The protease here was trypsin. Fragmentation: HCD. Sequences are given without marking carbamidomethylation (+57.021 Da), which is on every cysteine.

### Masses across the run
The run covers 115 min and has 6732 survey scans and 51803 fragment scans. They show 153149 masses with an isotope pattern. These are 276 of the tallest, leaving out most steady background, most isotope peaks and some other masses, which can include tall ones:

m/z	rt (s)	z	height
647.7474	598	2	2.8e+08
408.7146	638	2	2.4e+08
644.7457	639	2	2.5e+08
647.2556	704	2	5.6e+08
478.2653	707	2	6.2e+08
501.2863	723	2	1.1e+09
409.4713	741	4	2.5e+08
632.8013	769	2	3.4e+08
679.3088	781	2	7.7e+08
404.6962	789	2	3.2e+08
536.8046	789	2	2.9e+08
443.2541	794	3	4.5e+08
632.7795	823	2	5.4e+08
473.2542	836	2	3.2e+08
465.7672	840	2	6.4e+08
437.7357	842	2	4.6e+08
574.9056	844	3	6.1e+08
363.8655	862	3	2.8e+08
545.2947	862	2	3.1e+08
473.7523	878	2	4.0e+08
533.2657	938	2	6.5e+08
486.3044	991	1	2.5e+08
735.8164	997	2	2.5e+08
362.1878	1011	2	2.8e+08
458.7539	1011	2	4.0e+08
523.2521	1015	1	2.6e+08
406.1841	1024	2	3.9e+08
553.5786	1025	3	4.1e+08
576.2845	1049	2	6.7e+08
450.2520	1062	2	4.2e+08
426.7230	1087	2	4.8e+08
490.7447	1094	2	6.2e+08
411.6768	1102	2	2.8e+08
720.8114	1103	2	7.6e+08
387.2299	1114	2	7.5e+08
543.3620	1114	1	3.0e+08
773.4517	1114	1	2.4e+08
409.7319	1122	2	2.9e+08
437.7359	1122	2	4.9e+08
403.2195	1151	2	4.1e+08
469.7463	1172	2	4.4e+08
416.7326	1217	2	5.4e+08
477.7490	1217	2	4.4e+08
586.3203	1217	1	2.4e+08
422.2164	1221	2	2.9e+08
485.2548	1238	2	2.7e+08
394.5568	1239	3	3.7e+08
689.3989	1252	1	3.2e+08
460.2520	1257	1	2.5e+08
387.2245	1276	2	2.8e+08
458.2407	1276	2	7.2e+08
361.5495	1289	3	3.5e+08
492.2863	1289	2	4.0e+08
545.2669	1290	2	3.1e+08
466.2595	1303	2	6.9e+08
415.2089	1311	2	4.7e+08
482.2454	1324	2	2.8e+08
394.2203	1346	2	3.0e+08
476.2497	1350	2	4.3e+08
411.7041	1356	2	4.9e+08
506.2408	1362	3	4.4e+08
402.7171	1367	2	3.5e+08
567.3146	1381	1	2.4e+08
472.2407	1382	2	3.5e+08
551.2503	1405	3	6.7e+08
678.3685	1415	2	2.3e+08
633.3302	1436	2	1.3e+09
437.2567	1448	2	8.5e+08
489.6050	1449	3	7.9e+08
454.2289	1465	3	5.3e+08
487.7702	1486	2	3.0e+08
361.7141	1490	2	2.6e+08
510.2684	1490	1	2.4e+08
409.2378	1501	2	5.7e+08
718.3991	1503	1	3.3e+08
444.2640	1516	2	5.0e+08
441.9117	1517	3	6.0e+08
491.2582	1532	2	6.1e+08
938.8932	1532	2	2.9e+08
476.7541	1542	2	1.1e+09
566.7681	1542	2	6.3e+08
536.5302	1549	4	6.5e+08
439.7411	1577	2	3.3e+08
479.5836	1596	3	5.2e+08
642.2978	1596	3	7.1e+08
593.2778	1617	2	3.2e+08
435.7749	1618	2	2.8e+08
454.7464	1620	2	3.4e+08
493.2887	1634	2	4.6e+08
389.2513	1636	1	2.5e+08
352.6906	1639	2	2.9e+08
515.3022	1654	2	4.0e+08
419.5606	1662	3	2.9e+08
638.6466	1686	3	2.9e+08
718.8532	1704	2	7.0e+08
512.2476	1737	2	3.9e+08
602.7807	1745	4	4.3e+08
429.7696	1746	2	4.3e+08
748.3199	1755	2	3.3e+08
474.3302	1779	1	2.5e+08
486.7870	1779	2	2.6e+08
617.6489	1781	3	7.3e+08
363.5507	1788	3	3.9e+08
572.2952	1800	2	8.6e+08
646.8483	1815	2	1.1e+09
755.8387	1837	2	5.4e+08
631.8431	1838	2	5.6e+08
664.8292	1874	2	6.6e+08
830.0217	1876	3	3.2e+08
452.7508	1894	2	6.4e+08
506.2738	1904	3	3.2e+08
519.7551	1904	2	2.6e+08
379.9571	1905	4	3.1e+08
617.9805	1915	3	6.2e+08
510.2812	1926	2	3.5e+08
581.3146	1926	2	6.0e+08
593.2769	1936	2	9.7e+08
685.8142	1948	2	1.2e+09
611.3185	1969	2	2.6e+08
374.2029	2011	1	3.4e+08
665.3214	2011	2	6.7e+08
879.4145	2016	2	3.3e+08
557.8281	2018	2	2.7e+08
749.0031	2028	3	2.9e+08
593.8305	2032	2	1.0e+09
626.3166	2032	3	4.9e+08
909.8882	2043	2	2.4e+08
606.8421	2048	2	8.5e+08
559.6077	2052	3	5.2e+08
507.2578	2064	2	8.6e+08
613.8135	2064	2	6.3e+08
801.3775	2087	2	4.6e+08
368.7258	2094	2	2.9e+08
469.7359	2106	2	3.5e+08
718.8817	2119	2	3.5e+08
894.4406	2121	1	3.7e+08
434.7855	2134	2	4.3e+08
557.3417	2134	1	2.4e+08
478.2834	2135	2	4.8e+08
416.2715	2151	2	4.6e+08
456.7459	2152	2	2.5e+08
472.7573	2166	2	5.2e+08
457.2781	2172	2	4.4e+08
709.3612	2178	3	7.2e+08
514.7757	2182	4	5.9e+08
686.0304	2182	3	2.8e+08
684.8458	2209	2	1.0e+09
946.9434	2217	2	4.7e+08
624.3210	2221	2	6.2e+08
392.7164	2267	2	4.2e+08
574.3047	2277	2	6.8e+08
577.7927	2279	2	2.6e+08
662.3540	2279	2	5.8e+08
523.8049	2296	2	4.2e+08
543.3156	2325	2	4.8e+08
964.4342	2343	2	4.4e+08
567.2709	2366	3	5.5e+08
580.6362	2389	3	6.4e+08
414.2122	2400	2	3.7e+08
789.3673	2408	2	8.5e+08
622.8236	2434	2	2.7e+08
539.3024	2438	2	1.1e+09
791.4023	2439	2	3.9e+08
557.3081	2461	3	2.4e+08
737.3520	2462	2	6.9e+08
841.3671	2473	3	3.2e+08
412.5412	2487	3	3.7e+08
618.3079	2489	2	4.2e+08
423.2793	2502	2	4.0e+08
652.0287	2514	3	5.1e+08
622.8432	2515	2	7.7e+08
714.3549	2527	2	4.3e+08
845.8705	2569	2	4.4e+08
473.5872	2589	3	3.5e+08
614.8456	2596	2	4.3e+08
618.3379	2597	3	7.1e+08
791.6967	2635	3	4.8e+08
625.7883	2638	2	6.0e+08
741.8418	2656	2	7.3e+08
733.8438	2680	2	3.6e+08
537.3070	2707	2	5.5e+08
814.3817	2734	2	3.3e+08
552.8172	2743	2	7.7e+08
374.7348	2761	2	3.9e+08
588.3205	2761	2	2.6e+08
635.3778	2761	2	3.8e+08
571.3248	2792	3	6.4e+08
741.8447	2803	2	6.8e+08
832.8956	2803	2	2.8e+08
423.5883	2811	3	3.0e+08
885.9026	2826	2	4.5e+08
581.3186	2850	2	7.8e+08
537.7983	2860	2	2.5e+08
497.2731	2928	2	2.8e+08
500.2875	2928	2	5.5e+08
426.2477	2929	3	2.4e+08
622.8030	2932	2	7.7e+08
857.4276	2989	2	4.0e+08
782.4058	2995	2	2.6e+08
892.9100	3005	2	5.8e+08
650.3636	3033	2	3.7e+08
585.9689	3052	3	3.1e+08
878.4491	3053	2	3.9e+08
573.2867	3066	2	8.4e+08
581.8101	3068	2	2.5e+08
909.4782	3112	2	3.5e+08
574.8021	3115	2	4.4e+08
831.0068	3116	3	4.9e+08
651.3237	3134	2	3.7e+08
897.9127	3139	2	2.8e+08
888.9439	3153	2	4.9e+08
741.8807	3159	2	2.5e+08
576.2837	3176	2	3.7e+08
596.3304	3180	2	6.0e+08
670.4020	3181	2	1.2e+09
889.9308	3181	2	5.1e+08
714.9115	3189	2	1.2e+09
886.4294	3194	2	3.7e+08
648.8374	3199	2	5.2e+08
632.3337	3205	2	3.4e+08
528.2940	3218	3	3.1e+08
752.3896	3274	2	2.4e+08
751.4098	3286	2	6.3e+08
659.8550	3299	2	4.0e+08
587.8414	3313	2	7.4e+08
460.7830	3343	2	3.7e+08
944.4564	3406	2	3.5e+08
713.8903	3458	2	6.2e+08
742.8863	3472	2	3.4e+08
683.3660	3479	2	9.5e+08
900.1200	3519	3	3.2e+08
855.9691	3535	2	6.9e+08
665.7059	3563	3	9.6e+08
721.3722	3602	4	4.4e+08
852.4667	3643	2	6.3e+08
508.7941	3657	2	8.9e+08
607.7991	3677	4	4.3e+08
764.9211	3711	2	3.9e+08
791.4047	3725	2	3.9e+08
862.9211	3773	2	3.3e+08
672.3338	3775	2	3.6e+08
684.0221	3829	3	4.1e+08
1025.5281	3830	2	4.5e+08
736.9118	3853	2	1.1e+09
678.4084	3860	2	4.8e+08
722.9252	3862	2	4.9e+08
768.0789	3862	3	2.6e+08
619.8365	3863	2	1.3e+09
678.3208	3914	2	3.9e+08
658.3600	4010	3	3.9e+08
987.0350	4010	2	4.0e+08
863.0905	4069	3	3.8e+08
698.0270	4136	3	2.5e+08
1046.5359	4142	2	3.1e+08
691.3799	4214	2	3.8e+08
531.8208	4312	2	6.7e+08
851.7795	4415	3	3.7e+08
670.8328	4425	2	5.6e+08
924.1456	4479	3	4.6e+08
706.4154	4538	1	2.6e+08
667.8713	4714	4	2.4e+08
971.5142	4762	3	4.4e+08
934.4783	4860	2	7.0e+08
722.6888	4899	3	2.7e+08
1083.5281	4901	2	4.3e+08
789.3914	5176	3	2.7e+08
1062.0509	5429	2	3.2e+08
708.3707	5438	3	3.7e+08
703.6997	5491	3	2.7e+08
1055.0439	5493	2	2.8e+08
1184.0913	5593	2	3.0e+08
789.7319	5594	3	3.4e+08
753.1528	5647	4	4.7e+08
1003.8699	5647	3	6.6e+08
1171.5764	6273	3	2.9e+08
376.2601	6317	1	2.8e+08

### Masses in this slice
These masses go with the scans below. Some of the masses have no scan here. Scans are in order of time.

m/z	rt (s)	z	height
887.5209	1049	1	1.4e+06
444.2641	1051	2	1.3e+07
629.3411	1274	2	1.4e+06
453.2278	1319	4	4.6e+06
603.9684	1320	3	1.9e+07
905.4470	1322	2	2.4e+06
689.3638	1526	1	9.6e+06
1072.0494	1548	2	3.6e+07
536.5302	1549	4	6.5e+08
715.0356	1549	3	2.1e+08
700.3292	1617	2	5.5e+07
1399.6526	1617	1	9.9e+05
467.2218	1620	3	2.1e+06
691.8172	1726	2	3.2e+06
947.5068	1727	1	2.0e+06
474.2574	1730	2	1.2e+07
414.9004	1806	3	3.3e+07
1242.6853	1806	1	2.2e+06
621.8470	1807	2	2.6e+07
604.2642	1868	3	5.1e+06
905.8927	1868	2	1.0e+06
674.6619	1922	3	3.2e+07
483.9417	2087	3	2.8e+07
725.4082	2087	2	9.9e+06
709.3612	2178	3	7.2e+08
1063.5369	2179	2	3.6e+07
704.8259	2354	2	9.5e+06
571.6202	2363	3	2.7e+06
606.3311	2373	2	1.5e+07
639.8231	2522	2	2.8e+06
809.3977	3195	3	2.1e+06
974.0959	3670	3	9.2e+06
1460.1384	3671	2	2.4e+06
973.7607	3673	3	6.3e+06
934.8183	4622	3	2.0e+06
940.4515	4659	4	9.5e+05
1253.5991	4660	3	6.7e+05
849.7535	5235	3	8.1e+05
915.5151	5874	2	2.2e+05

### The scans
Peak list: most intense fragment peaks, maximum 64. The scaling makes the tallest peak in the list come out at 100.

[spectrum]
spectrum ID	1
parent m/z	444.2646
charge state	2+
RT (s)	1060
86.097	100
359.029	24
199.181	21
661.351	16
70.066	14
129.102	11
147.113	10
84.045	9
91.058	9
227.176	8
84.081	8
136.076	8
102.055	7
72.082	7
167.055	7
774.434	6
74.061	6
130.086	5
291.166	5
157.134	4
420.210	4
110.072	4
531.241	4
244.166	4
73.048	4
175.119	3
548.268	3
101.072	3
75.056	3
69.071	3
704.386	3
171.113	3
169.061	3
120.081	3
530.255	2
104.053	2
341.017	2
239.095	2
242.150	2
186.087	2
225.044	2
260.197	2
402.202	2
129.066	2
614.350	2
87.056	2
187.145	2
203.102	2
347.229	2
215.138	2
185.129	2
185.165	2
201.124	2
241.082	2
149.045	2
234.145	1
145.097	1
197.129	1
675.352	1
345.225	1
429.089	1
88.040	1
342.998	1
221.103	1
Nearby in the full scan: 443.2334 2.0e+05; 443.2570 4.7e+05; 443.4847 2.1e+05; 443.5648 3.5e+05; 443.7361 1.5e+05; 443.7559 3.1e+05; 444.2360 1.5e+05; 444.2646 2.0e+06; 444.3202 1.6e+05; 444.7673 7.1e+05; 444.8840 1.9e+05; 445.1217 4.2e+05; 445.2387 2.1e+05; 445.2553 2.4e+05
Peak annotations:
mz,ion
147.113,y1 +K
234.145,y2 +S
291.166,y3 +G
420.210,y4 +E
548.268,y5 +Q
661.351,y6 +I
774.434,y7 +L
227.176,b2 +IL
129.102,y1-H2O
130.086,y1-NH3
402.202,y4-H2O
530.255,y5-H2O
531.241,y5-NH3
199.181,a2
242.150,internal IQ
84.045,immonium E-H2O
84.081,immonium K-NH3
86.097,immonium L/I
101.072,immonium Q
102.055,immonium E
Interpretation: ILIQEGSK
Certainty: near certain

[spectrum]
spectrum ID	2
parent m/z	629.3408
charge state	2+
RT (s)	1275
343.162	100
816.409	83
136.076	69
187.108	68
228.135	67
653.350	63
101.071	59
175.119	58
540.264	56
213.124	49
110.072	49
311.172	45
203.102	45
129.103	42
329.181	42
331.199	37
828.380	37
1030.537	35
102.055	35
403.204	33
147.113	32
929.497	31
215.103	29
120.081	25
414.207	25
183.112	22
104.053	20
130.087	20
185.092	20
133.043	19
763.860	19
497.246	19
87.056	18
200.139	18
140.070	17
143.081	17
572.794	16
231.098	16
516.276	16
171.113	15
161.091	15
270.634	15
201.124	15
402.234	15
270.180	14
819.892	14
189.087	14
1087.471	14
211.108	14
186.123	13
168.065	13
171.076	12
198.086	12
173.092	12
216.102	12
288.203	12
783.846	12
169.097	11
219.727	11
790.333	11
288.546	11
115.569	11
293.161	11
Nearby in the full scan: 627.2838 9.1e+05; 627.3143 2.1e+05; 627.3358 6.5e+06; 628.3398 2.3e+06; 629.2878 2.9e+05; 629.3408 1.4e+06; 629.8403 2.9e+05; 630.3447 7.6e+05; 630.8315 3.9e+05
Peak annotations:
mz,ion
175.119,y1 +R
403.204,y3 +NN
540.264,y4 +H
653.350,y5 +L
816.409,y6 +Y
929.497,y7 +L
1030.537,y8 +T
572.794,y9(2+) +N
228.135,b2 +LN
329.181,b3 +T
211.108,b2-NH3
311.172,b3-H2O
200.139,a2
87.056,immonium N
110.072,immonium H
136.076,immonium Y
Interpretation: LNTLYLHNNR
Certainty: near certain

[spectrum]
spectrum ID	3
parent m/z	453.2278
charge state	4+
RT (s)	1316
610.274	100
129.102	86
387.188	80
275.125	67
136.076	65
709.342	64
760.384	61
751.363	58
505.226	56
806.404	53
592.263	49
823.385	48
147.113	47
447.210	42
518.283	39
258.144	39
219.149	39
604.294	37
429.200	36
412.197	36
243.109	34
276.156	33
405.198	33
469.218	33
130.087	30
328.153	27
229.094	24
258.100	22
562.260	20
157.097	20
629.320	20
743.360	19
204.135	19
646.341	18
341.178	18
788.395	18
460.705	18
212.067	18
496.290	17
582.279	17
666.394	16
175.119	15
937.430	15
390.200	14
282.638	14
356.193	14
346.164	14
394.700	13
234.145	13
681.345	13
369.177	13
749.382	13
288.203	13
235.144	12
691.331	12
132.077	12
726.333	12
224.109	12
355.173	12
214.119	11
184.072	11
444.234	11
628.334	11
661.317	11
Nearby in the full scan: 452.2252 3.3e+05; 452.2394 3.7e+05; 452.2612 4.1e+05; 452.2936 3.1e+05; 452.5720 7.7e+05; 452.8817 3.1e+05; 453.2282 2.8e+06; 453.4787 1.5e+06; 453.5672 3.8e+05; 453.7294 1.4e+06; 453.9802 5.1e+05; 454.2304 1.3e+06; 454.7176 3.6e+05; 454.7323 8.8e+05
Peak annotations:
mz,ion
147.113,y1 +K
276.156,y2 +E
405.198,y3 +E
518.283,y4 +I
646.341,y5 +Q
760.384,y6 +N
275.125,b2 +HH
346.164,b3 +A
447.210,b4 +T
224.109,b4(2+)
610.274,b5 +Y
709.342,b6 +V
355.173,b6(2+)
823.385,b7 +N
412.197,b7(2+)
937.430,b8 +N
469.218,b8(2+)
129.102,y1-H2O
130.087,y1-NH3
258.144,y2-H2O
387.188,y3-H2O
628.334,y5-H2O
629.320,y5-NH3
743.360,y6-NH3
328.153,b3-H2O
429.200,b4-H2O
592.263,b5-H2O
691.331,b6-H2O
460.705,b8-NH3(2+)
582.279,a5
681.345,a6
214.119,internal VN
229.094,internal NN
243.109,internal NQ
356.193,internal LNQ
136.076,immonium Y
Interpretation: HHATYVNNLNQIEEK
Certainty: near certain

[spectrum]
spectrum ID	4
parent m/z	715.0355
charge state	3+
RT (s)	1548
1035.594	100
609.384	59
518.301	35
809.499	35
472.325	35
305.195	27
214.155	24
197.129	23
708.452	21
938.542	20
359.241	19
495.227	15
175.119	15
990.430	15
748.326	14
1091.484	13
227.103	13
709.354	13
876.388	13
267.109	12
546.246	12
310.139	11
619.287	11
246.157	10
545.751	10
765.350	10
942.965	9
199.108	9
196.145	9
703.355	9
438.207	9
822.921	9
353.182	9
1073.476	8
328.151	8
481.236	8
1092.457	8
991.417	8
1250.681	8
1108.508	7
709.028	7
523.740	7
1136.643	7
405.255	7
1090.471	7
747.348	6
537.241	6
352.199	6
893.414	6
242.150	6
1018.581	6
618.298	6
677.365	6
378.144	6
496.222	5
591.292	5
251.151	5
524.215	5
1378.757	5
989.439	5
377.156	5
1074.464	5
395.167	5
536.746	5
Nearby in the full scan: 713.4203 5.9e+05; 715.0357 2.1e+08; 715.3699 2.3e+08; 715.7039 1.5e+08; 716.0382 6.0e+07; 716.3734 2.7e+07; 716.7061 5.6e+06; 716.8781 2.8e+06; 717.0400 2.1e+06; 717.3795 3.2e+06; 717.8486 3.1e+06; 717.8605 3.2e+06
Peak annotations:
mz,ion
175.119,y1 +R
246.157,y2 +A
359.241,y3 +I
472.325,y4 +L
609.384,y5 +H
305.195,y5(2+)
708.452,y6 +V
809.499,y7 +T
405.255,y7(2+)
938.542,y8 +E
1035.594,y9 +P
518.301,y9(2+)
1136.643,y10 +T
1250.681,y11 +N
1378.757,y12 +Q
822.921,y14(2+) +HE
242.150,b2 +QI
765.350,b6
893.414,b7 +Q
1108.508,b9 +NT
942.965,y16-NH3(2+)
352.199,b3-H2O
353.182,b3-NH3
618.298,b5-H2O
619.287,b5-NH3
747.348,b6-H2O
748.326,b6-NH3
876.388,b7-NH3
438.207,b7-H2O(2+)
989.439,b8-H2O
990.430,b8-NH3
495.227,b8-H2O(2+)
1091.484,b9-NH3
545.751,b9-H2O(2+)
546.246,b9-NH3(2+)
214.155,a2
709.028,precursor-H2O(3+)
709.354,precursor-NH3(3+)
199.108,internal TP
227.103,internal PE
251.151,internal HL
267.109,internal EH
310.139,internal TPE-H2O
328.151,internal TPE
377.156,internal QEH-H2O
395.167,internal QEH
677.365,internal PETVHL
Interpretation: QIQEHEQNTPETVHLIAR
Certainty: near certain

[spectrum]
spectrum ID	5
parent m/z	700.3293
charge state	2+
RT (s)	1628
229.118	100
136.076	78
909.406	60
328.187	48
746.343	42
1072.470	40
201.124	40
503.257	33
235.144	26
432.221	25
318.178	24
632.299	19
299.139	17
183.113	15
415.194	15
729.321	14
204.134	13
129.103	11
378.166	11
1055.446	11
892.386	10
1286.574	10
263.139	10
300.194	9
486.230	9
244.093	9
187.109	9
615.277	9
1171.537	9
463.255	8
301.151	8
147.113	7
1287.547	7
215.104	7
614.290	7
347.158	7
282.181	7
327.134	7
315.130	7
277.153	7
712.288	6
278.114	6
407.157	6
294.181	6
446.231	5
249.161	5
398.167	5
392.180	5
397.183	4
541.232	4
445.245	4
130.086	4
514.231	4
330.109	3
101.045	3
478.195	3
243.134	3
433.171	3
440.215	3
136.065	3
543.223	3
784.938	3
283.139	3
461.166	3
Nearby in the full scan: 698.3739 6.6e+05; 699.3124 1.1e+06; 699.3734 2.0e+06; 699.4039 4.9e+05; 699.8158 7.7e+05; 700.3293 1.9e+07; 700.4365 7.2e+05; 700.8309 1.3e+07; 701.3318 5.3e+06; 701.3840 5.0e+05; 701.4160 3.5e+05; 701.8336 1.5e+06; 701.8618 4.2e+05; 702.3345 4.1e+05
Peak annotations:
mz,ion
147.113,y1 +K
204.134,y2 +G
318.178,y3 +N
432.221,y4 +N
503.257,y5 +A
632.299,y6 +E
746.343,y7 +N
909.406,y8 +Y
1072.470,y9 +Y
1171.537,y10 +V
1286.574,y11 +D
229.118,b2 +ID
328.187,b3 +V
129.103,y1-H2O
130.086,y1-NH3
187.109,y2-NH3
301.151,y3-NH3
415.194,y4-NH3
486.230,y5-NH3
614.290,y6-H2O
615.277,y6-NH3
729.321,y7-NH3
892.386,y8-NH3
1055.446,y9-NH3
201.124,a2
300.194,a3
215.104,internal DV
235.144,internal VY-CO
244.093,internal NE
263.139,internal VY
278.114,internal YN
299.139,internal YY-CO
315.130,internal NEA
327.134,internal YY
378.166,internal DVY
407.157,internal YNE
478.195,internal YNEA
541.232,internal DVYY
136.076,immonium Y
Interpretation: IDVYYNEANNGK
Certainty: near certain

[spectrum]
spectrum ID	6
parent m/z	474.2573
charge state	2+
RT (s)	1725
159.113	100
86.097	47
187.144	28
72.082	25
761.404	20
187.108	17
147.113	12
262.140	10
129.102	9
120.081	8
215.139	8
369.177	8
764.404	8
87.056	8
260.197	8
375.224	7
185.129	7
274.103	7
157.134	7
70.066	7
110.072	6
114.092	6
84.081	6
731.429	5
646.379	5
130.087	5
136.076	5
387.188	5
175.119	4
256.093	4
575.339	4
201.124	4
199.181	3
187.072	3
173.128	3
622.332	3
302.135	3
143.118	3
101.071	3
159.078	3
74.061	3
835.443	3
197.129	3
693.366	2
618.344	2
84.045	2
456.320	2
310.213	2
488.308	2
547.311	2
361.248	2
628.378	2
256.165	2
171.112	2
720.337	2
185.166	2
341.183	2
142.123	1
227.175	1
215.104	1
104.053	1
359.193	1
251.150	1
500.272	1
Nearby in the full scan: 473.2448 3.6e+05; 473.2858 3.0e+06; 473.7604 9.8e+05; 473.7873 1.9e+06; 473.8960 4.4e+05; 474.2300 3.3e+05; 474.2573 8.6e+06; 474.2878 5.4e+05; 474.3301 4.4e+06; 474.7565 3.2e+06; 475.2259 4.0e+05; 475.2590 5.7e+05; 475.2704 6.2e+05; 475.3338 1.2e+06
Peak annotations:
mz,ion
147.113,y1 +K
262.140,y2 +D
375.224,y3 +L
488.308,y4 +L
575.339,y5 +S
646.379,y6 +A
761.404,y7 +D
187.108,b2 +SV
302.135,b3 +D
129.102,y1-H2O
130.087,y1-NH3
159.113,a2
159.078,internal AS
173.128,internal SL-CO
187.072,internal DA
199.181,internal LL-CO
201.124,internal SL
215.104,internal VD
227.175,internal LL
256.093,internal DAS-H2O
274.103,internal DAS
387.188,internal DASL
72.082,immonium V
84.081,immonium K-NH3
86.097,immonium L/I
Interpretation: SVDASLLDK
Certainty: near certain

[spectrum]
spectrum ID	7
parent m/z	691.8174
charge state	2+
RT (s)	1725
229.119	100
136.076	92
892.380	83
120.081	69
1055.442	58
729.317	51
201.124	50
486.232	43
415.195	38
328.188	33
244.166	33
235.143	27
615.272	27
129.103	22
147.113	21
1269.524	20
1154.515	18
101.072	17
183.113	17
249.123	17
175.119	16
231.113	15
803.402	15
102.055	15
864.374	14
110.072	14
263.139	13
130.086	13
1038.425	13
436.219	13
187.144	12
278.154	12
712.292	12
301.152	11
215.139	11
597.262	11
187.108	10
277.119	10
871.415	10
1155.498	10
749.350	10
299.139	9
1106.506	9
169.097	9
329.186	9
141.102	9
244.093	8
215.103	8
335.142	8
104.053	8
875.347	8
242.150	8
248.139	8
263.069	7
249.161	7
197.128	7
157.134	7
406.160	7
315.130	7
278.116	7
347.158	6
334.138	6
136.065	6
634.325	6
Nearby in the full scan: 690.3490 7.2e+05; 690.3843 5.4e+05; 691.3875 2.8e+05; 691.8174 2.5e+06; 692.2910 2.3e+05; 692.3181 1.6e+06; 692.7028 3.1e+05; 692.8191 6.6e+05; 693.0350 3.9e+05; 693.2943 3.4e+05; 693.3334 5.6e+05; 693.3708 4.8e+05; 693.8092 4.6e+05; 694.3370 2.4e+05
Peak annotations:
mz,ion
147.113,y1 +K
301.152,y3 +N(-nh3)G
415.195,y4 +N
486.232,y5 +A
615.272,y6 +E
729.317,y7 +N
892.380,y8 +Y
1055.442,y9 +Y
1154.515,y10 +V
1269.524,y11 +D
229.119,b2 +ID
328.188,b3 +V
129.103,y1-H2O
130.086,y1-NH3
187.108,y2-NH3
597.262,y6-H2O
299.139,y6-H2O(2+)
712.292,y7-NH3
875.347,y8-NH3
1038.425,y9-NH3
201.124,a2
215.103,internal DV
235.143,internal VY-CO
244.093,internal NE
263.139,internal VY
278.116,internal YN
315.130,internal NEA
102.055,immonium E
136.076,immonium Y
Interpretation: IDVYYNEANN(-nh3)GK
Certainty: long shot
Next best: IDVYYNEAN(-nh3)NGK (long shot)
The site of the modification is ambiguous.

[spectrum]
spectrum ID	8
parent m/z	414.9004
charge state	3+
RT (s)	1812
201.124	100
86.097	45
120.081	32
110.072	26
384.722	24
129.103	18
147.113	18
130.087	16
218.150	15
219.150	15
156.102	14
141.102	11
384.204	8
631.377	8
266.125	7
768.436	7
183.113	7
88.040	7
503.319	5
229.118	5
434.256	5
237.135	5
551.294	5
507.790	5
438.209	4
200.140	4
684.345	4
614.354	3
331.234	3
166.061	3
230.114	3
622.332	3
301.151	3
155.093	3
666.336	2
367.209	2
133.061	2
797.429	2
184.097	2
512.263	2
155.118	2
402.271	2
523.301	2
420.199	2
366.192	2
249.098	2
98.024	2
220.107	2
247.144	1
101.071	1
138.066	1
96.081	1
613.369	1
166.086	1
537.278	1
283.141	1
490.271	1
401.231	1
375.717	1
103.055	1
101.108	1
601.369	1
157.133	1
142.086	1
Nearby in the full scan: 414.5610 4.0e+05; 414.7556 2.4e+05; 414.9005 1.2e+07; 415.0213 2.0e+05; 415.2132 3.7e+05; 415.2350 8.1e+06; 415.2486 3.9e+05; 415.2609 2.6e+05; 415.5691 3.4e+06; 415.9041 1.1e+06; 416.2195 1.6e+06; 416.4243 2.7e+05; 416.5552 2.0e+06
Peak annotations:
mz,ion
147.113,y1 +K
218.150,y2 +A
331.234,y3 +I
402.271,y4 +A
503.319,y5 +T
631.377,y6 +Q
768.436,y7 +H
384.722,y7(2+)
434.256,y8(2+) +V
507.790,y9(2+) +F
229.118,b2 +DI
129.103,y1-H2O
130.087,y1-NH3
200.140,y2-H2O
613.369,y6-H2O
614.354,y6-NH3
375.717,y7-H2O(2+)
88.040,a1
201.124,a2
219.150,internal FV-CO
230.114,internal QT
237.135,internal VH
247.144,internal FV
266.125,internal HQ
283.141,internal QTA-H2O
301.151,internal QTA
384.204,internal FVH
438.209,internal HQTA
512.263,internal FVHQ
86.097,immonium L/I
101.071,immonium Q
101.108,immonium K
110.072,immonium H
120.081,immonium F
Interpretation: DIFVHQTAIAK
Certainty: near certain

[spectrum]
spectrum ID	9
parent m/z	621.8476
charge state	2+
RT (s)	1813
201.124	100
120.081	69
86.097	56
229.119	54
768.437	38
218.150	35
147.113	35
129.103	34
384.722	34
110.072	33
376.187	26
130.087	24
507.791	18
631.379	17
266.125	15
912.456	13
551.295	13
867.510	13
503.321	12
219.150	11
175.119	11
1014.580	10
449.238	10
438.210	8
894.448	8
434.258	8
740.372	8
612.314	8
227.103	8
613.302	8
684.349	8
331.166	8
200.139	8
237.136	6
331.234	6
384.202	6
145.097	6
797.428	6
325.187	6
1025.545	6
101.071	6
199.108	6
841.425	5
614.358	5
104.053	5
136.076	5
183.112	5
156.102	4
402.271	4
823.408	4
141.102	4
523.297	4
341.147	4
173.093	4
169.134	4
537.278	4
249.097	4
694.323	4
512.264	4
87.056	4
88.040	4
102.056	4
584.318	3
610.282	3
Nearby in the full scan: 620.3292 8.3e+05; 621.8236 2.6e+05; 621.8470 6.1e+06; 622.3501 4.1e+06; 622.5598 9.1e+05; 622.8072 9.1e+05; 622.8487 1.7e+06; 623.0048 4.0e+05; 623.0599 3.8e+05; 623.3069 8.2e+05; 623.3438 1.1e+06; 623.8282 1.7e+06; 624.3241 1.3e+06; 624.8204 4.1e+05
The same neutral mass as scan 8, in a different charge state and at about the same time. Shared peaks include that scan's y3, y4, y5, y6, y7, y7(2+), y8(2+) and y9(2+).
Peak annotations:
mz,ion
147.113,y1 +K
218.150,y2 +A
331.234,y3 +I
402.271,y4 +A
503.321,y5 +T
631.379,y6 +Q
768.437,y7 +H
384.722,y7(2+)
867.510,y8 +V
434.258,y8(2+)
1014.580,y9 +F
507.791,y9(2+)
229.119,b2 +DI
376.187,b3 +F
612.314,b5 +VH
740.372,b6 +Q
841.425,b7 +T
912.456,b8 +A
1025.545,b9 +I
129.103,y1-H2O
130.087,y1-NH3
200.139,y2-H2O
614.358,y6-NH3
823.408,b7-H2O
894.448,b8-H2O
88.040,a1
201.124,a2
584.318,a5
145.097,internal TA-CO
173.093,internal TA
237.136,internal VH
266.125,internal HQ
384.202,internal FVH
438.210,internal HQTA
512.264,internal FVHQ
86.097,immonium L/I
101.071,immonium Q
110.072,immonium H
120.081,immonium F
Interpretation: DIFVHQTAIAK
Certainty: near certain

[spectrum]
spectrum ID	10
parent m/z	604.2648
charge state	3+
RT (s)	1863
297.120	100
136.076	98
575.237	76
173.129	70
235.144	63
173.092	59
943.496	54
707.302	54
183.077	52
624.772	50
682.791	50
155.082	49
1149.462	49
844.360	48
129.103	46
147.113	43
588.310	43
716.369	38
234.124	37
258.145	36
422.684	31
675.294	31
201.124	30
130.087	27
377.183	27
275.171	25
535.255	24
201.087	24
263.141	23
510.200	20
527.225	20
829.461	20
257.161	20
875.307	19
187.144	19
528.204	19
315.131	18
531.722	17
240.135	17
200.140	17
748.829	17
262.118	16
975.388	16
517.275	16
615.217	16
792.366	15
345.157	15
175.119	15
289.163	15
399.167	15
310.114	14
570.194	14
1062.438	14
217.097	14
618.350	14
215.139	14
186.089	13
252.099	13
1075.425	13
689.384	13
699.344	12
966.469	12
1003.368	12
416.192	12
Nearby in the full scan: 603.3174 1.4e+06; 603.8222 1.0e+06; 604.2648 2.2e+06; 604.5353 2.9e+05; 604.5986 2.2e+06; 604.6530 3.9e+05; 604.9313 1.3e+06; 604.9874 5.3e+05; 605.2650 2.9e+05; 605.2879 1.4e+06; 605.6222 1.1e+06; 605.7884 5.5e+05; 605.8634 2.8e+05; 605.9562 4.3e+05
Peak annotations:
mz,ion
147.113,y1 +K
275.171,y2 +Q
535.255,y4 +ME
707.302,y6 +GD
844.360,y7 +H
422.684,y7(2+)
1062.438,y9 +SM
531.722,y9(2+)
1149.462,y10 +S
575.237,y10(2+)
624.772,y11(2+) +V
675.294,y12(2+) +T
748.829,y13(2+) +F
201.087,b2 +EA
315.131,b3 +N
129.103,y1-H2O
130.087,y1-NH3
257.161,y2-H2O
258.145,y2-NH3
183.077,b2-H2O
297.120,b3-H2O
173.092,a2
173.129,internal TV-CO
186.089,internal AN
201.124,internal TV
234.124,internal NF-CO
262.118,internal NF
310.114,internal HGD
Interpretation: EANFTVSSMHGDMEQK
Certainty: near certain

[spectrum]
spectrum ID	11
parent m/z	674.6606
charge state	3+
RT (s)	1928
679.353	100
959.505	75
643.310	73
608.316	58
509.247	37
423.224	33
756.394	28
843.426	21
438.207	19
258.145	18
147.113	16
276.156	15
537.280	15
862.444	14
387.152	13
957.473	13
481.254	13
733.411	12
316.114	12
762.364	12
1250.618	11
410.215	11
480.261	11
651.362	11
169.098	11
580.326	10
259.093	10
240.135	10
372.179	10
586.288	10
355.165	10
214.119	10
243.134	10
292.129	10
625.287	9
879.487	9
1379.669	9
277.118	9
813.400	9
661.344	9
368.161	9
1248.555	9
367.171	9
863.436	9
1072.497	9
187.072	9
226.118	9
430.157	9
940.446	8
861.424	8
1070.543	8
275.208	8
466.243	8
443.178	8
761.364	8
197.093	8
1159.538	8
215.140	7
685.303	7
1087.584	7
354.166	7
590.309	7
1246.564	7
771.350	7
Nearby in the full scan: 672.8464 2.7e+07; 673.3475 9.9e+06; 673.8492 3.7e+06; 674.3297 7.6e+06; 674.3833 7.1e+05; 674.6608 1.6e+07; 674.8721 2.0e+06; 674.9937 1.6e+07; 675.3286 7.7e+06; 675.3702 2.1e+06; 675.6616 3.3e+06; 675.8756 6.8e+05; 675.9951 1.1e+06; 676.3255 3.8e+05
Peak annotations:
mz,ion
147.113,y1 +K
276.156,y2 +E
423.224,y3 +F
586.288,y4 +Y
643.310,y5 +G
756.394,y6 +I
843.426,y7 +S
957.473,y8 +N
1072.497,y9 +D
1159.538,y10 +S
1246.564,y11 +S
940.446,y18(2+)
438.207,b5
509.247,b6 +A
608.316,b7 +V
679.353,b8 +A
863.436,b10 +PS
1379.669,b15
258.145,y2-H2O
226.118,b3-H2O
590.309,b7-H2O
661.344,b8-H2O
1248.555,b14-H2O
410.215,a5
481.254,a6
580.326,a7
651.362,a8
169.098,internal AP
277.118,internal FE
367.171,internal ATGH
368.161,internal GYF
387.152,internal PSSD
Interpretation: AATGHAVAPSSDNSIGYFEK
Certainty: near certain

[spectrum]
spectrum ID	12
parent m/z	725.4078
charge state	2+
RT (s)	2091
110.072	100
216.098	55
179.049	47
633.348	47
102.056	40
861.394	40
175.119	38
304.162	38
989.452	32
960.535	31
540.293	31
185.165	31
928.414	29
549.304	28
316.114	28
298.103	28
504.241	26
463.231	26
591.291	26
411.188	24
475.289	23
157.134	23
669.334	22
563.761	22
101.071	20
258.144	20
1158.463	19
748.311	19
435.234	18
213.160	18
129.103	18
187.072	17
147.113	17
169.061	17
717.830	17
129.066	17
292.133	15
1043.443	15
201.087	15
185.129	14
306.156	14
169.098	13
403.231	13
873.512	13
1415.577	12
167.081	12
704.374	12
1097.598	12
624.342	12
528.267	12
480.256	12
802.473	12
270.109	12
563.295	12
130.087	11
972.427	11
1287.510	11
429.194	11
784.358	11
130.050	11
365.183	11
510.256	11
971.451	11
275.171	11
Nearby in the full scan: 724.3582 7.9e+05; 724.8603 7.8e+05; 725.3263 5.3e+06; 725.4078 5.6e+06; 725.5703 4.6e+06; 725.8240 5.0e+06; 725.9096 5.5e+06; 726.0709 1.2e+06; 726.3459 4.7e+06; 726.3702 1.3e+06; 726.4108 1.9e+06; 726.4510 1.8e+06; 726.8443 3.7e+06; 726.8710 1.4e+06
Peak annotations:
mz,ion
147.113,y1 +K
275.171,y2 +Q
475.289,y4 +SL
802.473,y7 +VLD
873.512,y8 +A
960.535,y9 +S
1097.598,y10 +H
549.304,y10(2+)
633.348,y12(2+) +PA
185.129,b2 +AL
129.103,y1-H2O
130.087,y1-NH3
258.144,y2-NH3
540.293,y10-H2O(2+)
624.342,y12-H2O(2+)
157.134,a2
306.156,internal PAH
563.295,internal PAHSAV
101.071,immonium Q
110.072,immonium H
Interpretation: ALPAHSAVLDSLQK
Certainty: near certain

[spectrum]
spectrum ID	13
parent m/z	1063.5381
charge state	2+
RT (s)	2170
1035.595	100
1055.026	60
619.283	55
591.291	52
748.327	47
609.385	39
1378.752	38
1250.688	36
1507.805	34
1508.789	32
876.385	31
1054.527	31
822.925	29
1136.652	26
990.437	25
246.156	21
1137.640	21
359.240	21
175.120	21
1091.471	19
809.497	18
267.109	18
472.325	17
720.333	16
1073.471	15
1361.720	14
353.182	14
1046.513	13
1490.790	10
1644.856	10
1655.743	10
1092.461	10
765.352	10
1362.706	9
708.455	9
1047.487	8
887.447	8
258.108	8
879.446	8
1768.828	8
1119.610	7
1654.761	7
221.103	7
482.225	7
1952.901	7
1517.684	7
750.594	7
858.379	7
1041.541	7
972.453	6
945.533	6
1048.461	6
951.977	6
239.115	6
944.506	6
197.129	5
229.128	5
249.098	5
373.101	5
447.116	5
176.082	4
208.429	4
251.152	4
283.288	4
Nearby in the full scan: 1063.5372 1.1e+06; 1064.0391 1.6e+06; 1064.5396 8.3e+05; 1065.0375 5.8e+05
Compared with scan 4, this peptide measures about 17.02 Da lighter. Recurring here: that scan's y5, y6, y7, y9, y10, y11, y12 and y14(2+). Shifted by that mass: scan 4's b6 to 748.327, b7 to 876.385, b9 to 1091.471.
Peak annotations:
mz,ion
175.120,y1 +R
246.156,y2 +A
359.240,y3 +I
472.325,y4 +L
609.385,y5 +H
708.455,y6 +V
809.497,y7 +T
1035.595,y9 +PE
1136.652,y10 +T
1250.688,y11 +N
1378.752,y12 +Q
1507.805,y13 +E
1644.856,y14 +H
822.925,y14(2+)
887.447,y15(2+) +E
353.182,b3 +(pyro)-QIQ
482.225,b4 +E
619.283,b5 +H
748.327,b6 +E
876.385,b7 +Q
990.437,b8 +N
1091.471,b9 +T
1517.684,b13
1654.761,b14 +H
229.128,y2-NH3
1119.610,y10-NH3
1361.720,y12-NH3
858.379,b7-H2O
1073.471,b9-H2O
197.129,a2
591.291,a5
720.333,a6
1054.527,precursor-H2O(2+)
1055.026,precursor-NH3(2+)
239.115,internal EH-CO
249.098,internal EH-H2O
251.152,internal HL
258.108,internal QE
267.109,internal EH
Interpretation: (pyro)-QIQEHEQNTPETVHLIAR
Certainty: near certain

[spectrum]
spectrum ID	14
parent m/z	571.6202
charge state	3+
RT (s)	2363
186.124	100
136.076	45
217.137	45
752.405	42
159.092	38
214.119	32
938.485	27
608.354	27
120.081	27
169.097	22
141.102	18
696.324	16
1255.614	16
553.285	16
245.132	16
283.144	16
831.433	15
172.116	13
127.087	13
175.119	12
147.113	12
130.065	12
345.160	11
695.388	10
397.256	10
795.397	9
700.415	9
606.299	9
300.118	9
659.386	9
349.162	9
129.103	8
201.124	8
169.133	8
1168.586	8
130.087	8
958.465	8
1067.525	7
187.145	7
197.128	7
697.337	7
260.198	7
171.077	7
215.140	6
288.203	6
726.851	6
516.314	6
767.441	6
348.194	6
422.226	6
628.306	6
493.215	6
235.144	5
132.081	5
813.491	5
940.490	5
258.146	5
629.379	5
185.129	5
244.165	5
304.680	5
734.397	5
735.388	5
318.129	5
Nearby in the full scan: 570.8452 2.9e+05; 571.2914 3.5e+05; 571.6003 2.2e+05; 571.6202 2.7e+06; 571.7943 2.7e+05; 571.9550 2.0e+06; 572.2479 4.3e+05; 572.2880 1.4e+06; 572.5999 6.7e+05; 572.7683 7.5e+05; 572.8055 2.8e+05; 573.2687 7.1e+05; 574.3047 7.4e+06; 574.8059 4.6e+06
Peak annotations:
mz,ion
147.113,y1 +K
260.198,y2 +I
397.256,y3 +H
608.354,y5 +PN
304.680,y5(2+)
695.388,y6 +S
348.194,y6(2+)
752.405,y7 +G
938.485,y8 +W
1067.525,y9 +E
1168.586,y10 +T
1255.614,y11 +S
628.306,y11(2+)
214.119,b2 +NV
345.160,b3 +M
129.103,y1-H2O
130.087,y1-NH3
734.397,y7-H2O
735.388,y7-NH3
186.124,a2
201.124,internal IS
217.137,internal MI-CO
245.132,internal MI
300.118,internal STE-H2O
318.129,internal STE
349.162,internal PNH
159.092,immonium W
Interpretation: NVMISTEWGSPNHIK
Certainty: near certain

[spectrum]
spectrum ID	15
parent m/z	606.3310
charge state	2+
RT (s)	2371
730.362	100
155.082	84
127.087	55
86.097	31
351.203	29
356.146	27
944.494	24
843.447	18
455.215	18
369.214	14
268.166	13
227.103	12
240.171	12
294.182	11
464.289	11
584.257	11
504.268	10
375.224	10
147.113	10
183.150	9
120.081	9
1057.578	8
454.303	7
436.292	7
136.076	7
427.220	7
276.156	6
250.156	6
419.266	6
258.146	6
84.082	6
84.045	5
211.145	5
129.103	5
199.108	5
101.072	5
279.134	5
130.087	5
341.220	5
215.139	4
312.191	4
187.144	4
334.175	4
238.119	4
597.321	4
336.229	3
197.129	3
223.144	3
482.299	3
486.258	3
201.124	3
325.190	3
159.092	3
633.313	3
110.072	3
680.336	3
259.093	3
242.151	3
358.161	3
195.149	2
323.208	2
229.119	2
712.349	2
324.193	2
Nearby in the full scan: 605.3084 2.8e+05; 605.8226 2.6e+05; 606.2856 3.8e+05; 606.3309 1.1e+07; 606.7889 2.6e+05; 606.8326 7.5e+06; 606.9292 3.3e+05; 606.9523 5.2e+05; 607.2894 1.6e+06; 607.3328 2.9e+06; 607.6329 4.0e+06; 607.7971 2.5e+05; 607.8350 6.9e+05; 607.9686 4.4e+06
Peak annotations:
mz,ion
147.113,y1 +K
276.156,y2 +E
375.224,y3 +V
504.268,y4 +E
633.313,y5 +E
730.362,y6 +P
843.447,y7 +I
944.494,y8 +T
1057.578,y9 +L
155.082,b2 +GP
268.166,b3 +L
369.214,b4 +T
482.299,b5 +I
129.103,y1-H2O
130.087,y1-NH3
258.146,y2-H2O
486.258,y4-H2O
712.349,y6-H2O
250.156,b3-H2O
351.203,b4-H2O
464.289,b5-H2O
127.087,a2
240.171,a3
341.220,a4
454.303,a5
597.321,precursor-H2O(2+)
183.150,internal PL-CO
187.144,internal LT-CO
197.129,internal LT-H2O
199.108,internal PE-CO
201.124,internal EV-CO
211.145,internal PL
215.139,internal LT
227.103,internal PE
229.119,internal EV
259.093,internal EE
294.182,internal PLT-H2O
312.191,internal PLT
356.146,internal PEE
358.161,internal EEV
455.215,internal PEEV
584.257,internal PEEVE
84.045,immonium E-H2O
84.082,immonium K-NH3
86.097,immonium L/I
Interpretation: GPLTIPEEVEK
Certainty: near certain

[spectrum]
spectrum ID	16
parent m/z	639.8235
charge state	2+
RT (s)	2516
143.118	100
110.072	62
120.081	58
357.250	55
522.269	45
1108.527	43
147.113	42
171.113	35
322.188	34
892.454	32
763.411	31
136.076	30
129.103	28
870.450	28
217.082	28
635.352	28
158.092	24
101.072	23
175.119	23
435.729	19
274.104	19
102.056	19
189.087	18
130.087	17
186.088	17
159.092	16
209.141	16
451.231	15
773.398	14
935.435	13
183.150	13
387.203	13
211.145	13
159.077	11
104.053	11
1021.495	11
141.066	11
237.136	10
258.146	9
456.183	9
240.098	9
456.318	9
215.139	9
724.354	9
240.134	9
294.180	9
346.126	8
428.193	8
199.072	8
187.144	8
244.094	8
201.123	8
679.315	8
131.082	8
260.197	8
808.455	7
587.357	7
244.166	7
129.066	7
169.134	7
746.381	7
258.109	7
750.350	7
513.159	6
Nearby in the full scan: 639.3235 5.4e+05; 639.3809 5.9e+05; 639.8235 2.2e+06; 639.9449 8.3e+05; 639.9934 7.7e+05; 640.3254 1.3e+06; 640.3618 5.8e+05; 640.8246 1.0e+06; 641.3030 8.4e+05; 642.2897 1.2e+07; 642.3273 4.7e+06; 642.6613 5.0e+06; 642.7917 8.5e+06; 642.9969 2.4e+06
Peak annotations:
mz,ion
175.119,y1 +R
322.188,y2 +F
451.231,y3 +E
522.269,y4 +A
635.352,y5 +I
763.411,y6 +Q
892.454,y7 +E
1021.495,y8 +E
1108.527,y9 +S
171.113,b2 +GI
258.146,b3 +S
158.092,y1-NH3
746.381,y6-NH3
240.134,b3-H2O
143.118,a2
189.087,internal SE-CO
199.072,internal SE-H2O
201.123,internal IS
217.082,internal SE
240.098,internal EQ-H2O
258.109,internal EQ
346.126,internal SEE
101.072,immonium Q
102.056,immonium E
120.081,immonium F
Interpretation: GISEEQIAEFR
Certainty: near certain

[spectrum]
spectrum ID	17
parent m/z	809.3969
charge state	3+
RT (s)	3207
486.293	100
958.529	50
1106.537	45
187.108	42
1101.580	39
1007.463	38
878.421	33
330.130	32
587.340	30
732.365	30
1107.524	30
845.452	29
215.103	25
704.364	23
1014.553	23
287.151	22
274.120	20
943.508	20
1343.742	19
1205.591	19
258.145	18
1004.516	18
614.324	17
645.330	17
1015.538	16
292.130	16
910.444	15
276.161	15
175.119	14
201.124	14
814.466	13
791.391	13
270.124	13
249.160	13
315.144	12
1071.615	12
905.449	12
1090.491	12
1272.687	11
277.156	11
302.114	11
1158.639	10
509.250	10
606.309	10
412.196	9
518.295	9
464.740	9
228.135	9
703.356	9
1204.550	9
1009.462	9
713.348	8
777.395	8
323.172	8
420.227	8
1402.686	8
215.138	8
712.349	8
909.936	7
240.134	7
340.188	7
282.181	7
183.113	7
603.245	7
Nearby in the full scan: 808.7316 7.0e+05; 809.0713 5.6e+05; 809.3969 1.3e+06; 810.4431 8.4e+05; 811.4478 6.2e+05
Peak annotations:
mz,ion
175.119,y1 +R
276.161,y2 +T
518.295,y4 +IE
704.364,y6 +GE
791.391,y7 +S
878.421,y8 +S
1007.463,y9 +E
1106.537,y10 +V
1205.591,y11 +V
910.444,y16(2+)
315.144,b2 +QW
412.196,b3 +P
509.250,b4 +P
606.309,b5 +P
703.356,b6 +P
287.151,a2
323.172,internal PPQ
420.227,internal PPPQ
Interpretation: QWPPPPPQYQ(deam)VVESSGEIETR with an M+1 precursor
Certainty: toss-up
Next best: QWPPPPPQ(deam)YQVVESSGEIETR with an M+1 precursor (long shot); QWPPPPPQYQVVESSGEIETR with an M+2 precursor (long shot)
The 1 Da shift has two readings: isotope or deamidation.

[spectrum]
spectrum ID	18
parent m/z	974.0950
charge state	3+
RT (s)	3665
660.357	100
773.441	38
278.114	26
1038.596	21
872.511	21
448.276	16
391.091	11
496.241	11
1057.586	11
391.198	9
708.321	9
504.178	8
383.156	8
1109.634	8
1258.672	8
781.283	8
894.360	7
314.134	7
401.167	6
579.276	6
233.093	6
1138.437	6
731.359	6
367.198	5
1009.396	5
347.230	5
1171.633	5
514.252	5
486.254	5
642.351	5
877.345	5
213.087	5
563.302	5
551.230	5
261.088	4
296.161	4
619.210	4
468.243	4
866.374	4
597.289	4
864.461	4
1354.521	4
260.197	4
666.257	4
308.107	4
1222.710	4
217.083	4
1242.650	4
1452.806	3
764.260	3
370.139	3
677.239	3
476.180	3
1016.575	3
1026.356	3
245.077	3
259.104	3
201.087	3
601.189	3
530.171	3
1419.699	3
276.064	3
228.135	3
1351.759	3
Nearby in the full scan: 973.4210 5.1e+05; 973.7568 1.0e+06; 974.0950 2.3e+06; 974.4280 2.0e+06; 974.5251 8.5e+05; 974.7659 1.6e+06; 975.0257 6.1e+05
Peak annotations:
mz,ion
260.197,y2 +IK
347.230,y3 +S
448.276,y4 +T
563.302,y5 +D
660.357,y6 +P
773.441,y7 +L
872.511,y8 +V
1057.586,y10 +GQ
1171.633,y11 +N
1258.672,y12 +S
278.114,b2 +YN
391.198,b3 +I
551.230,b4 +C
666.257,b5 +D
781.283,b6 +D
894.360,b7 +I
1009.396,b8 +D
1138.437,b9 +E
1354.521,b11 +SE
642.351,y6-H2O
261.088,b2-NH3
764.260,b6-NH3
877.345,b7-NH3
866.374,a7
213.087,internal PD
217.083,internal ES
228.135,internal NI
245.077,internal DE
259.104,internal SNG
276.064,internal CD
308.107,internal FC
314.134,internal PDT
391.091,internal CDD
401.167,internal PDTS
504.178,internal ICDD
514.252,internal PDTSI
Interpretation: YNICDDIDESEFCSNGQVLPDTSIK with an M+1 precursor
Certainty: near certain

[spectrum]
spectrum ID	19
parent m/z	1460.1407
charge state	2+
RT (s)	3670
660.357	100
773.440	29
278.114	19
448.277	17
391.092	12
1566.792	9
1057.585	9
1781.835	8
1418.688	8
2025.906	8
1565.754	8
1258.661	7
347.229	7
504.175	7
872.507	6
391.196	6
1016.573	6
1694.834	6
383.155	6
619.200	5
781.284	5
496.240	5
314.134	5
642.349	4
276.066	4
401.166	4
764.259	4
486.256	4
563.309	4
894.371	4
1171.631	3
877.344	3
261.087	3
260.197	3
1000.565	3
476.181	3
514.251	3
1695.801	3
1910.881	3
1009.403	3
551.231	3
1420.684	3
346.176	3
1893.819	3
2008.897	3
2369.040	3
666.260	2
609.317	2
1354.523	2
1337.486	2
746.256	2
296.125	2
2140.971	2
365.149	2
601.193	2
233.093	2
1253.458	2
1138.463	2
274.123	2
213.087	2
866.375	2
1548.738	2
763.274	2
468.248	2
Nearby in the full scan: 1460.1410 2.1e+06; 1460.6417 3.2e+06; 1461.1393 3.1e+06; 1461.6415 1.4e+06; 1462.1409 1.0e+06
Peak annotations:
mz,ion
260.197,y2 +IK
347.229,y3 +S
448.277,y4 +T
563.309,y5 +D
660.357,y6 +P
773.440,y7 +L
872.507,y8 +V
1000.565,y9 +Q
1057.585,y10 +G
1171.631,y11 +N
1258.661,y12 +S
1418.688,y13 +C
1565.754,y14 +F
1781.835,y16 +SE
1910.881,y17 +E
2025.906,y18 +D
2369.040,y21 +DDI
278.114,b2 +YN
391.196,b3 +I
551.231,b4 +C
666.260,b5 +D
781.284,b6 +D
894.371,b7 +I
1009.403,b8 +D
1354.523,b11 +ESE
642.349,y6-H2O
1548.738,y14-NH3
2008.897,y18-NH3
261.087,b2-NH3
763.274,b6-H2O
764.259,b6-NH3
877.344,b7-NH3
1337.486,b11-NH3
866.375,a7
213.087,internal PD
274.123,internal IC
276.066,internal CD
296.125,internal PDT-H2O
314.134,internal PDT
391.092,internal CDD
401.166,internal PDTS
504.175,internal ICDD
514.251,internal PDTSI
Interpretation: YNICDDIDESEFCSNGQVLPDTSIK
Certainty: near certain

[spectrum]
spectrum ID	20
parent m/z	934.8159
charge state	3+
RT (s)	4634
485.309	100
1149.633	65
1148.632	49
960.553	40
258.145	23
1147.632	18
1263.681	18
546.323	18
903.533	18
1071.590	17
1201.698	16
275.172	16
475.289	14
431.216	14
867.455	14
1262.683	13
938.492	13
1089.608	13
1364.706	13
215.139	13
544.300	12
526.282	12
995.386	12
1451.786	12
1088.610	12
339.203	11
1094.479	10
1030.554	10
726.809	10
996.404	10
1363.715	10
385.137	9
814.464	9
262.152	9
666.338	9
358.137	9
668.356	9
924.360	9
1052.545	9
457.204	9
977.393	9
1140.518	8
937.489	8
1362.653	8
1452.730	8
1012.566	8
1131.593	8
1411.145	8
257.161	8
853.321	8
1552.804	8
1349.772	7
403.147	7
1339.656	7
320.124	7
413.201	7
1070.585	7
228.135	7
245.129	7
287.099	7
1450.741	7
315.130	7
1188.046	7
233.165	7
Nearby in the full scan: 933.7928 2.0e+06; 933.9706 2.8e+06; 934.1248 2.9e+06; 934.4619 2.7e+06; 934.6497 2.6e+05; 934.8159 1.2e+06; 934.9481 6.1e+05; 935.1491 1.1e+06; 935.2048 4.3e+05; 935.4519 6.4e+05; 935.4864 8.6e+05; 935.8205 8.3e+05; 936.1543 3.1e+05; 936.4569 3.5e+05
Peak annotations:
mz,ion
275.172,y2 +QK
485.309,y4 +PL
814.464,y7 +DTI
1030.554,y9 +SE
1131.593,y10 +T
1362.653,y13 +SGS
215.139,b2 +TI
431.216,b4 +TD
544.300,b5 +I
1012.566,b9
257.161,y2-H2O
258.145,y2-NH3
413.201,b4-H2O
526.282,b5-H2O
1052.545,b10-NH3
339.203,internal PLQ
403.147,internal EESG
Interpretation: TITDIIQNLGIEESGSTSEDTIPLQK
Certainty: very likely

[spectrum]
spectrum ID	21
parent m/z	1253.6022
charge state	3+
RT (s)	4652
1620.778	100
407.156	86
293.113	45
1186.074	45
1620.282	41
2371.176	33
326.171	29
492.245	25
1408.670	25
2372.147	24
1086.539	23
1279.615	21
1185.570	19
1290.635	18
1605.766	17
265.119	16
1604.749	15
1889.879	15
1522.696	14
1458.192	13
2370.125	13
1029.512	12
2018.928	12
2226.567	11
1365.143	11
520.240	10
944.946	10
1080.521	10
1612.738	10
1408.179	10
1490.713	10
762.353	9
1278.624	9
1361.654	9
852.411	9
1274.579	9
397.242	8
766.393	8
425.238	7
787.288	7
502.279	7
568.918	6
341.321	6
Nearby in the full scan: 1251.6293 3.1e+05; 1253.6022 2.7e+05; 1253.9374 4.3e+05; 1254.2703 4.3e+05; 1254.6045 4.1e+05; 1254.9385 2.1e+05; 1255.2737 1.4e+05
Peak annotations:
mz,ion
502.279,y4
762.353,y6 +ME
1029.512,y9 +PAV
1086.539,y10 +G
1290.635,y12 +GF
1361.654,y13 +A
1490.713,y14 +E
1604.749,y15 +N
944.946,y17(2+) +HF
2370.125,y22
1185.570,y22(2+)
1278.624,y24(2+) +SV
1408.179,y27(2+) +SGD
1620.282,y31(2+)
293.113,b2 +YE
407.156,b3 +N
520.240,b4 +I
265.119,a2
492.245,a4
326.171,internal PVE
425.238,internal PVEV
1186.074,y22(2+) 13C
1408.670,y27(2+) 13C
1605.766,y15 13C
1620.778,y31(2+) 13C
Interpretation: YENIPVEVSGDSVPAAIEHFNEAGFGPAVMENVNR
Certainty: very likely

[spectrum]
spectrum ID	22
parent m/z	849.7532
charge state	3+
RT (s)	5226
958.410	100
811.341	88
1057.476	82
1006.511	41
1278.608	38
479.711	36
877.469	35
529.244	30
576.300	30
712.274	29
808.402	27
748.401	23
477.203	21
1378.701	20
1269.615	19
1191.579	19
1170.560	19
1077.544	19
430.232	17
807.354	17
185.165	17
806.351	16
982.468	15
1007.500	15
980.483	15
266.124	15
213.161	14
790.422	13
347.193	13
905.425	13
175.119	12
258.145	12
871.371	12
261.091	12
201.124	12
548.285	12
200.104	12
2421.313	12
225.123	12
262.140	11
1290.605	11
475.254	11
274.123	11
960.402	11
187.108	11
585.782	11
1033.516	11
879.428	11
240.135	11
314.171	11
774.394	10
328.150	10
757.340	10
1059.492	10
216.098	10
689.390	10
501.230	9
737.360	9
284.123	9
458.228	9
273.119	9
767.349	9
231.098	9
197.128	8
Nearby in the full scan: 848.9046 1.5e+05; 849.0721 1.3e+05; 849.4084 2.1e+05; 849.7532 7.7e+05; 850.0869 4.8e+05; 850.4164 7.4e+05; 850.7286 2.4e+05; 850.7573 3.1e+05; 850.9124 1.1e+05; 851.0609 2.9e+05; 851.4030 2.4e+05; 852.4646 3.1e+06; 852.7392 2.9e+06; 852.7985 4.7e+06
Peak annotations:
mz,ion
347.193,y3 +AEK
475.254,y4 +Q
576.300,y5 +T
689.390,y6 +L
790.422,y7 +T
877.469,y8 +S
1006.511,y9 +E
1077.544,y10 +A
1191.579,y11 +N
1278.608,y12 +S
712.274,b6
811.341,b7 +V
958.410,b8 +F
479.711,b8(2+)
1057.476,b9 +V
529.244,b9(2+)
1170.560,b10 +L
585.782,b10(2+)
1269.615,b11 +V
879.428,b16(2+)
258.145,y2-H2O
458.228,y4-NH3
430.232,y8-H2O(2+)
737.360,y14-NH3(2+)
185.165,internal VL-CO
187.108,internal VS
200.104,internal QA
213.161,internal VL
273.119,internal SNA
274.123,internal CL
Interpretation: HCLDADVFVLVSNAESTLTQAEK
Certainty: near certain

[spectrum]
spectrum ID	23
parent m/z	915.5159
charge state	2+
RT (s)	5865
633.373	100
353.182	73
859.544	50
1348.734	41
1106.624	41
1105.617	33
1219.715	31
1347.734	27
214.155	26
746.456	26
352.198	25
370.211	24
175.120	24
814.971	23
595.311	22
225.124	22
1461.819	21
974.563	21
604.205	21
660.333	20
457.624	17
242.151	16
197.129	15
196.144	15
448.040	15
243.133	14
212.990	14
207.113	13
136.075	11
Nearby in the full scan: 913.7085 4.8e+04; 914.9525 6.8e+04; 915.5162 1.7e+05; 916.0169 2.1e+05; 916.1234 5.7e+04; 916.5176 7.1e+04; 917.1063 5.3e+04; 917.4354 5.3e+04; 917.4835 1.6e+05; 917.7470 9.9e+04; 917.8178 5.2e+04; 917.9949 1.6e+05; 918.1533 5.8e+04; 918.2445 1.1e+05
Peak annotations:
mz,ion
175.120,y1 +R
633.373,y5
746.456,y6 +I
859.544,y7 +L
974.563,y8 +D
1105.617,y9 +M
1347.734,y11 +EL
242.151,b2 +QL
370.211,b3 +Q
225.124,b2-NH3
352.198,b3-H2O
353.182,b3-NH3
595.311,b5-NH3
214.155,a2
243.133,internal LE
1106.624,y9 13C
1348.734,y11 13C
Interpretation: QLQLELMDLIPTFIR
Certainty: near certain

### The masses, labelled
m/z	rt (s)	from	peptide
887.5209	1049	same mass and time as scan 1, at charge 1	ILIQEGSK
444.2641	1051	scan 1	ILIQEGSK
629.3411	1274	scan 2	LNTLYLHNNR
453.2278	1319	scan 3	HHATYVNNLNQIEEK
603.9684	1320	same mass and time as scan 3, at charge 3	HHATYVNNLNQIEEK
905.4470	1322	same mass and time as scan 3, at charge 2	HHATYVNNLNQIEEK
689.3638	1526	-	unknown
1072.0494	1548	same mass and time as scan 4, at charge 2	QIQEHEQNTPETVHLIAR
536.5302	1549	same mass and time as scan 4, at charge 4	QIQEHEQNTPETVHLIAR
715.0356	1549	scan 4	QIQEHEQNTPETVHLIAR
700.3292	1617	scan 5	IDVYYNEANNGK
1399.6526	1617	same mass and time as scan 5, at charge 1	IDVYYNEANNGK
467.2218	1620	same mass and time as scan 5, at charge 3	IDVYYNEANNGK
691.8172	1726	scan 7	IDVYYNEANN(-nh3)GK (only a guess)
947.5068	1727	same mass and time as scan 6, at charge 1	SVDASLLDK
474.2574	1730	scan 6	SVDASLLDK
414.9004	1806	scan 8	DIFVHQTAIAK
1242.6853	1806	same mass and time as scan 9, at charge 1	DIFVHQTAIAK
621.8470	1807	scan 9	DIFVHQTAIAK
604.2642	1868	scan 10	EANFTVSSMHGDMEQK
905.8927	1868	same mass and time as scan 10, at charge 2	EANFTVSSMHGDMEQK
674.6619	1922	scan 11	AATGHAVAPSSDNSIGYFEK
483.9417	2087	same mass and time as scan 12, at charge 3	ALPAHSAVLDSLQK
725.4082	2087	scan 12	ALPAHSAVLDSLQK
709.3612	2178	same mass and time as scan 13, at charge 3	(pyro)-QIQEHEQNTPETVHLIAR
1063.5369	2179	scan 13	(pyro)-QIQEHEQNTPETVHLIAR
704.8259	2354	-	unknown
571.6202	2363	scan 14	NVMISTEWGSPNHIK
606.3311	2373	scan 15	GPLTIPEEVEK
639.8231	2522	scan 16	GISEEQIAEFR
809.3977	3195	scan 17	QWPPPPPQYQ(deam)VVESSGEIETR with an M+1 precursor (uncertain)
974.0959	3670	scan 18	YNICDDIDESEFCSNGQVLPDTSIK with an M+1 precursor
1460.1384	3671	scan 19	YNICDDIDESEFCSNGQVLPDTSIK
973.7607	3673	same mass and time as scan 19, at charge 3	YNICDDIDESEFCSNGQVLPDTSIK
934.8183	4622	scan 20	TITDIIQNLGIEESGSTSEDTIPLQK
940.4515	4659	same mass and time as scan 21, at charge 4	YENIPVEVSGDSVPAAIEHFNEAGFGPAVMENVNR
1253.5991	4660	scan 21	YENIPVEVSGDSVPAAIEHFNEAGFGPAVMENVNR
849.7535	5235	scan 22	HCLDADVFVLVSNAESTLTQAEK
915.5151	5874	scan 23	QLQLELMDLIPTFIR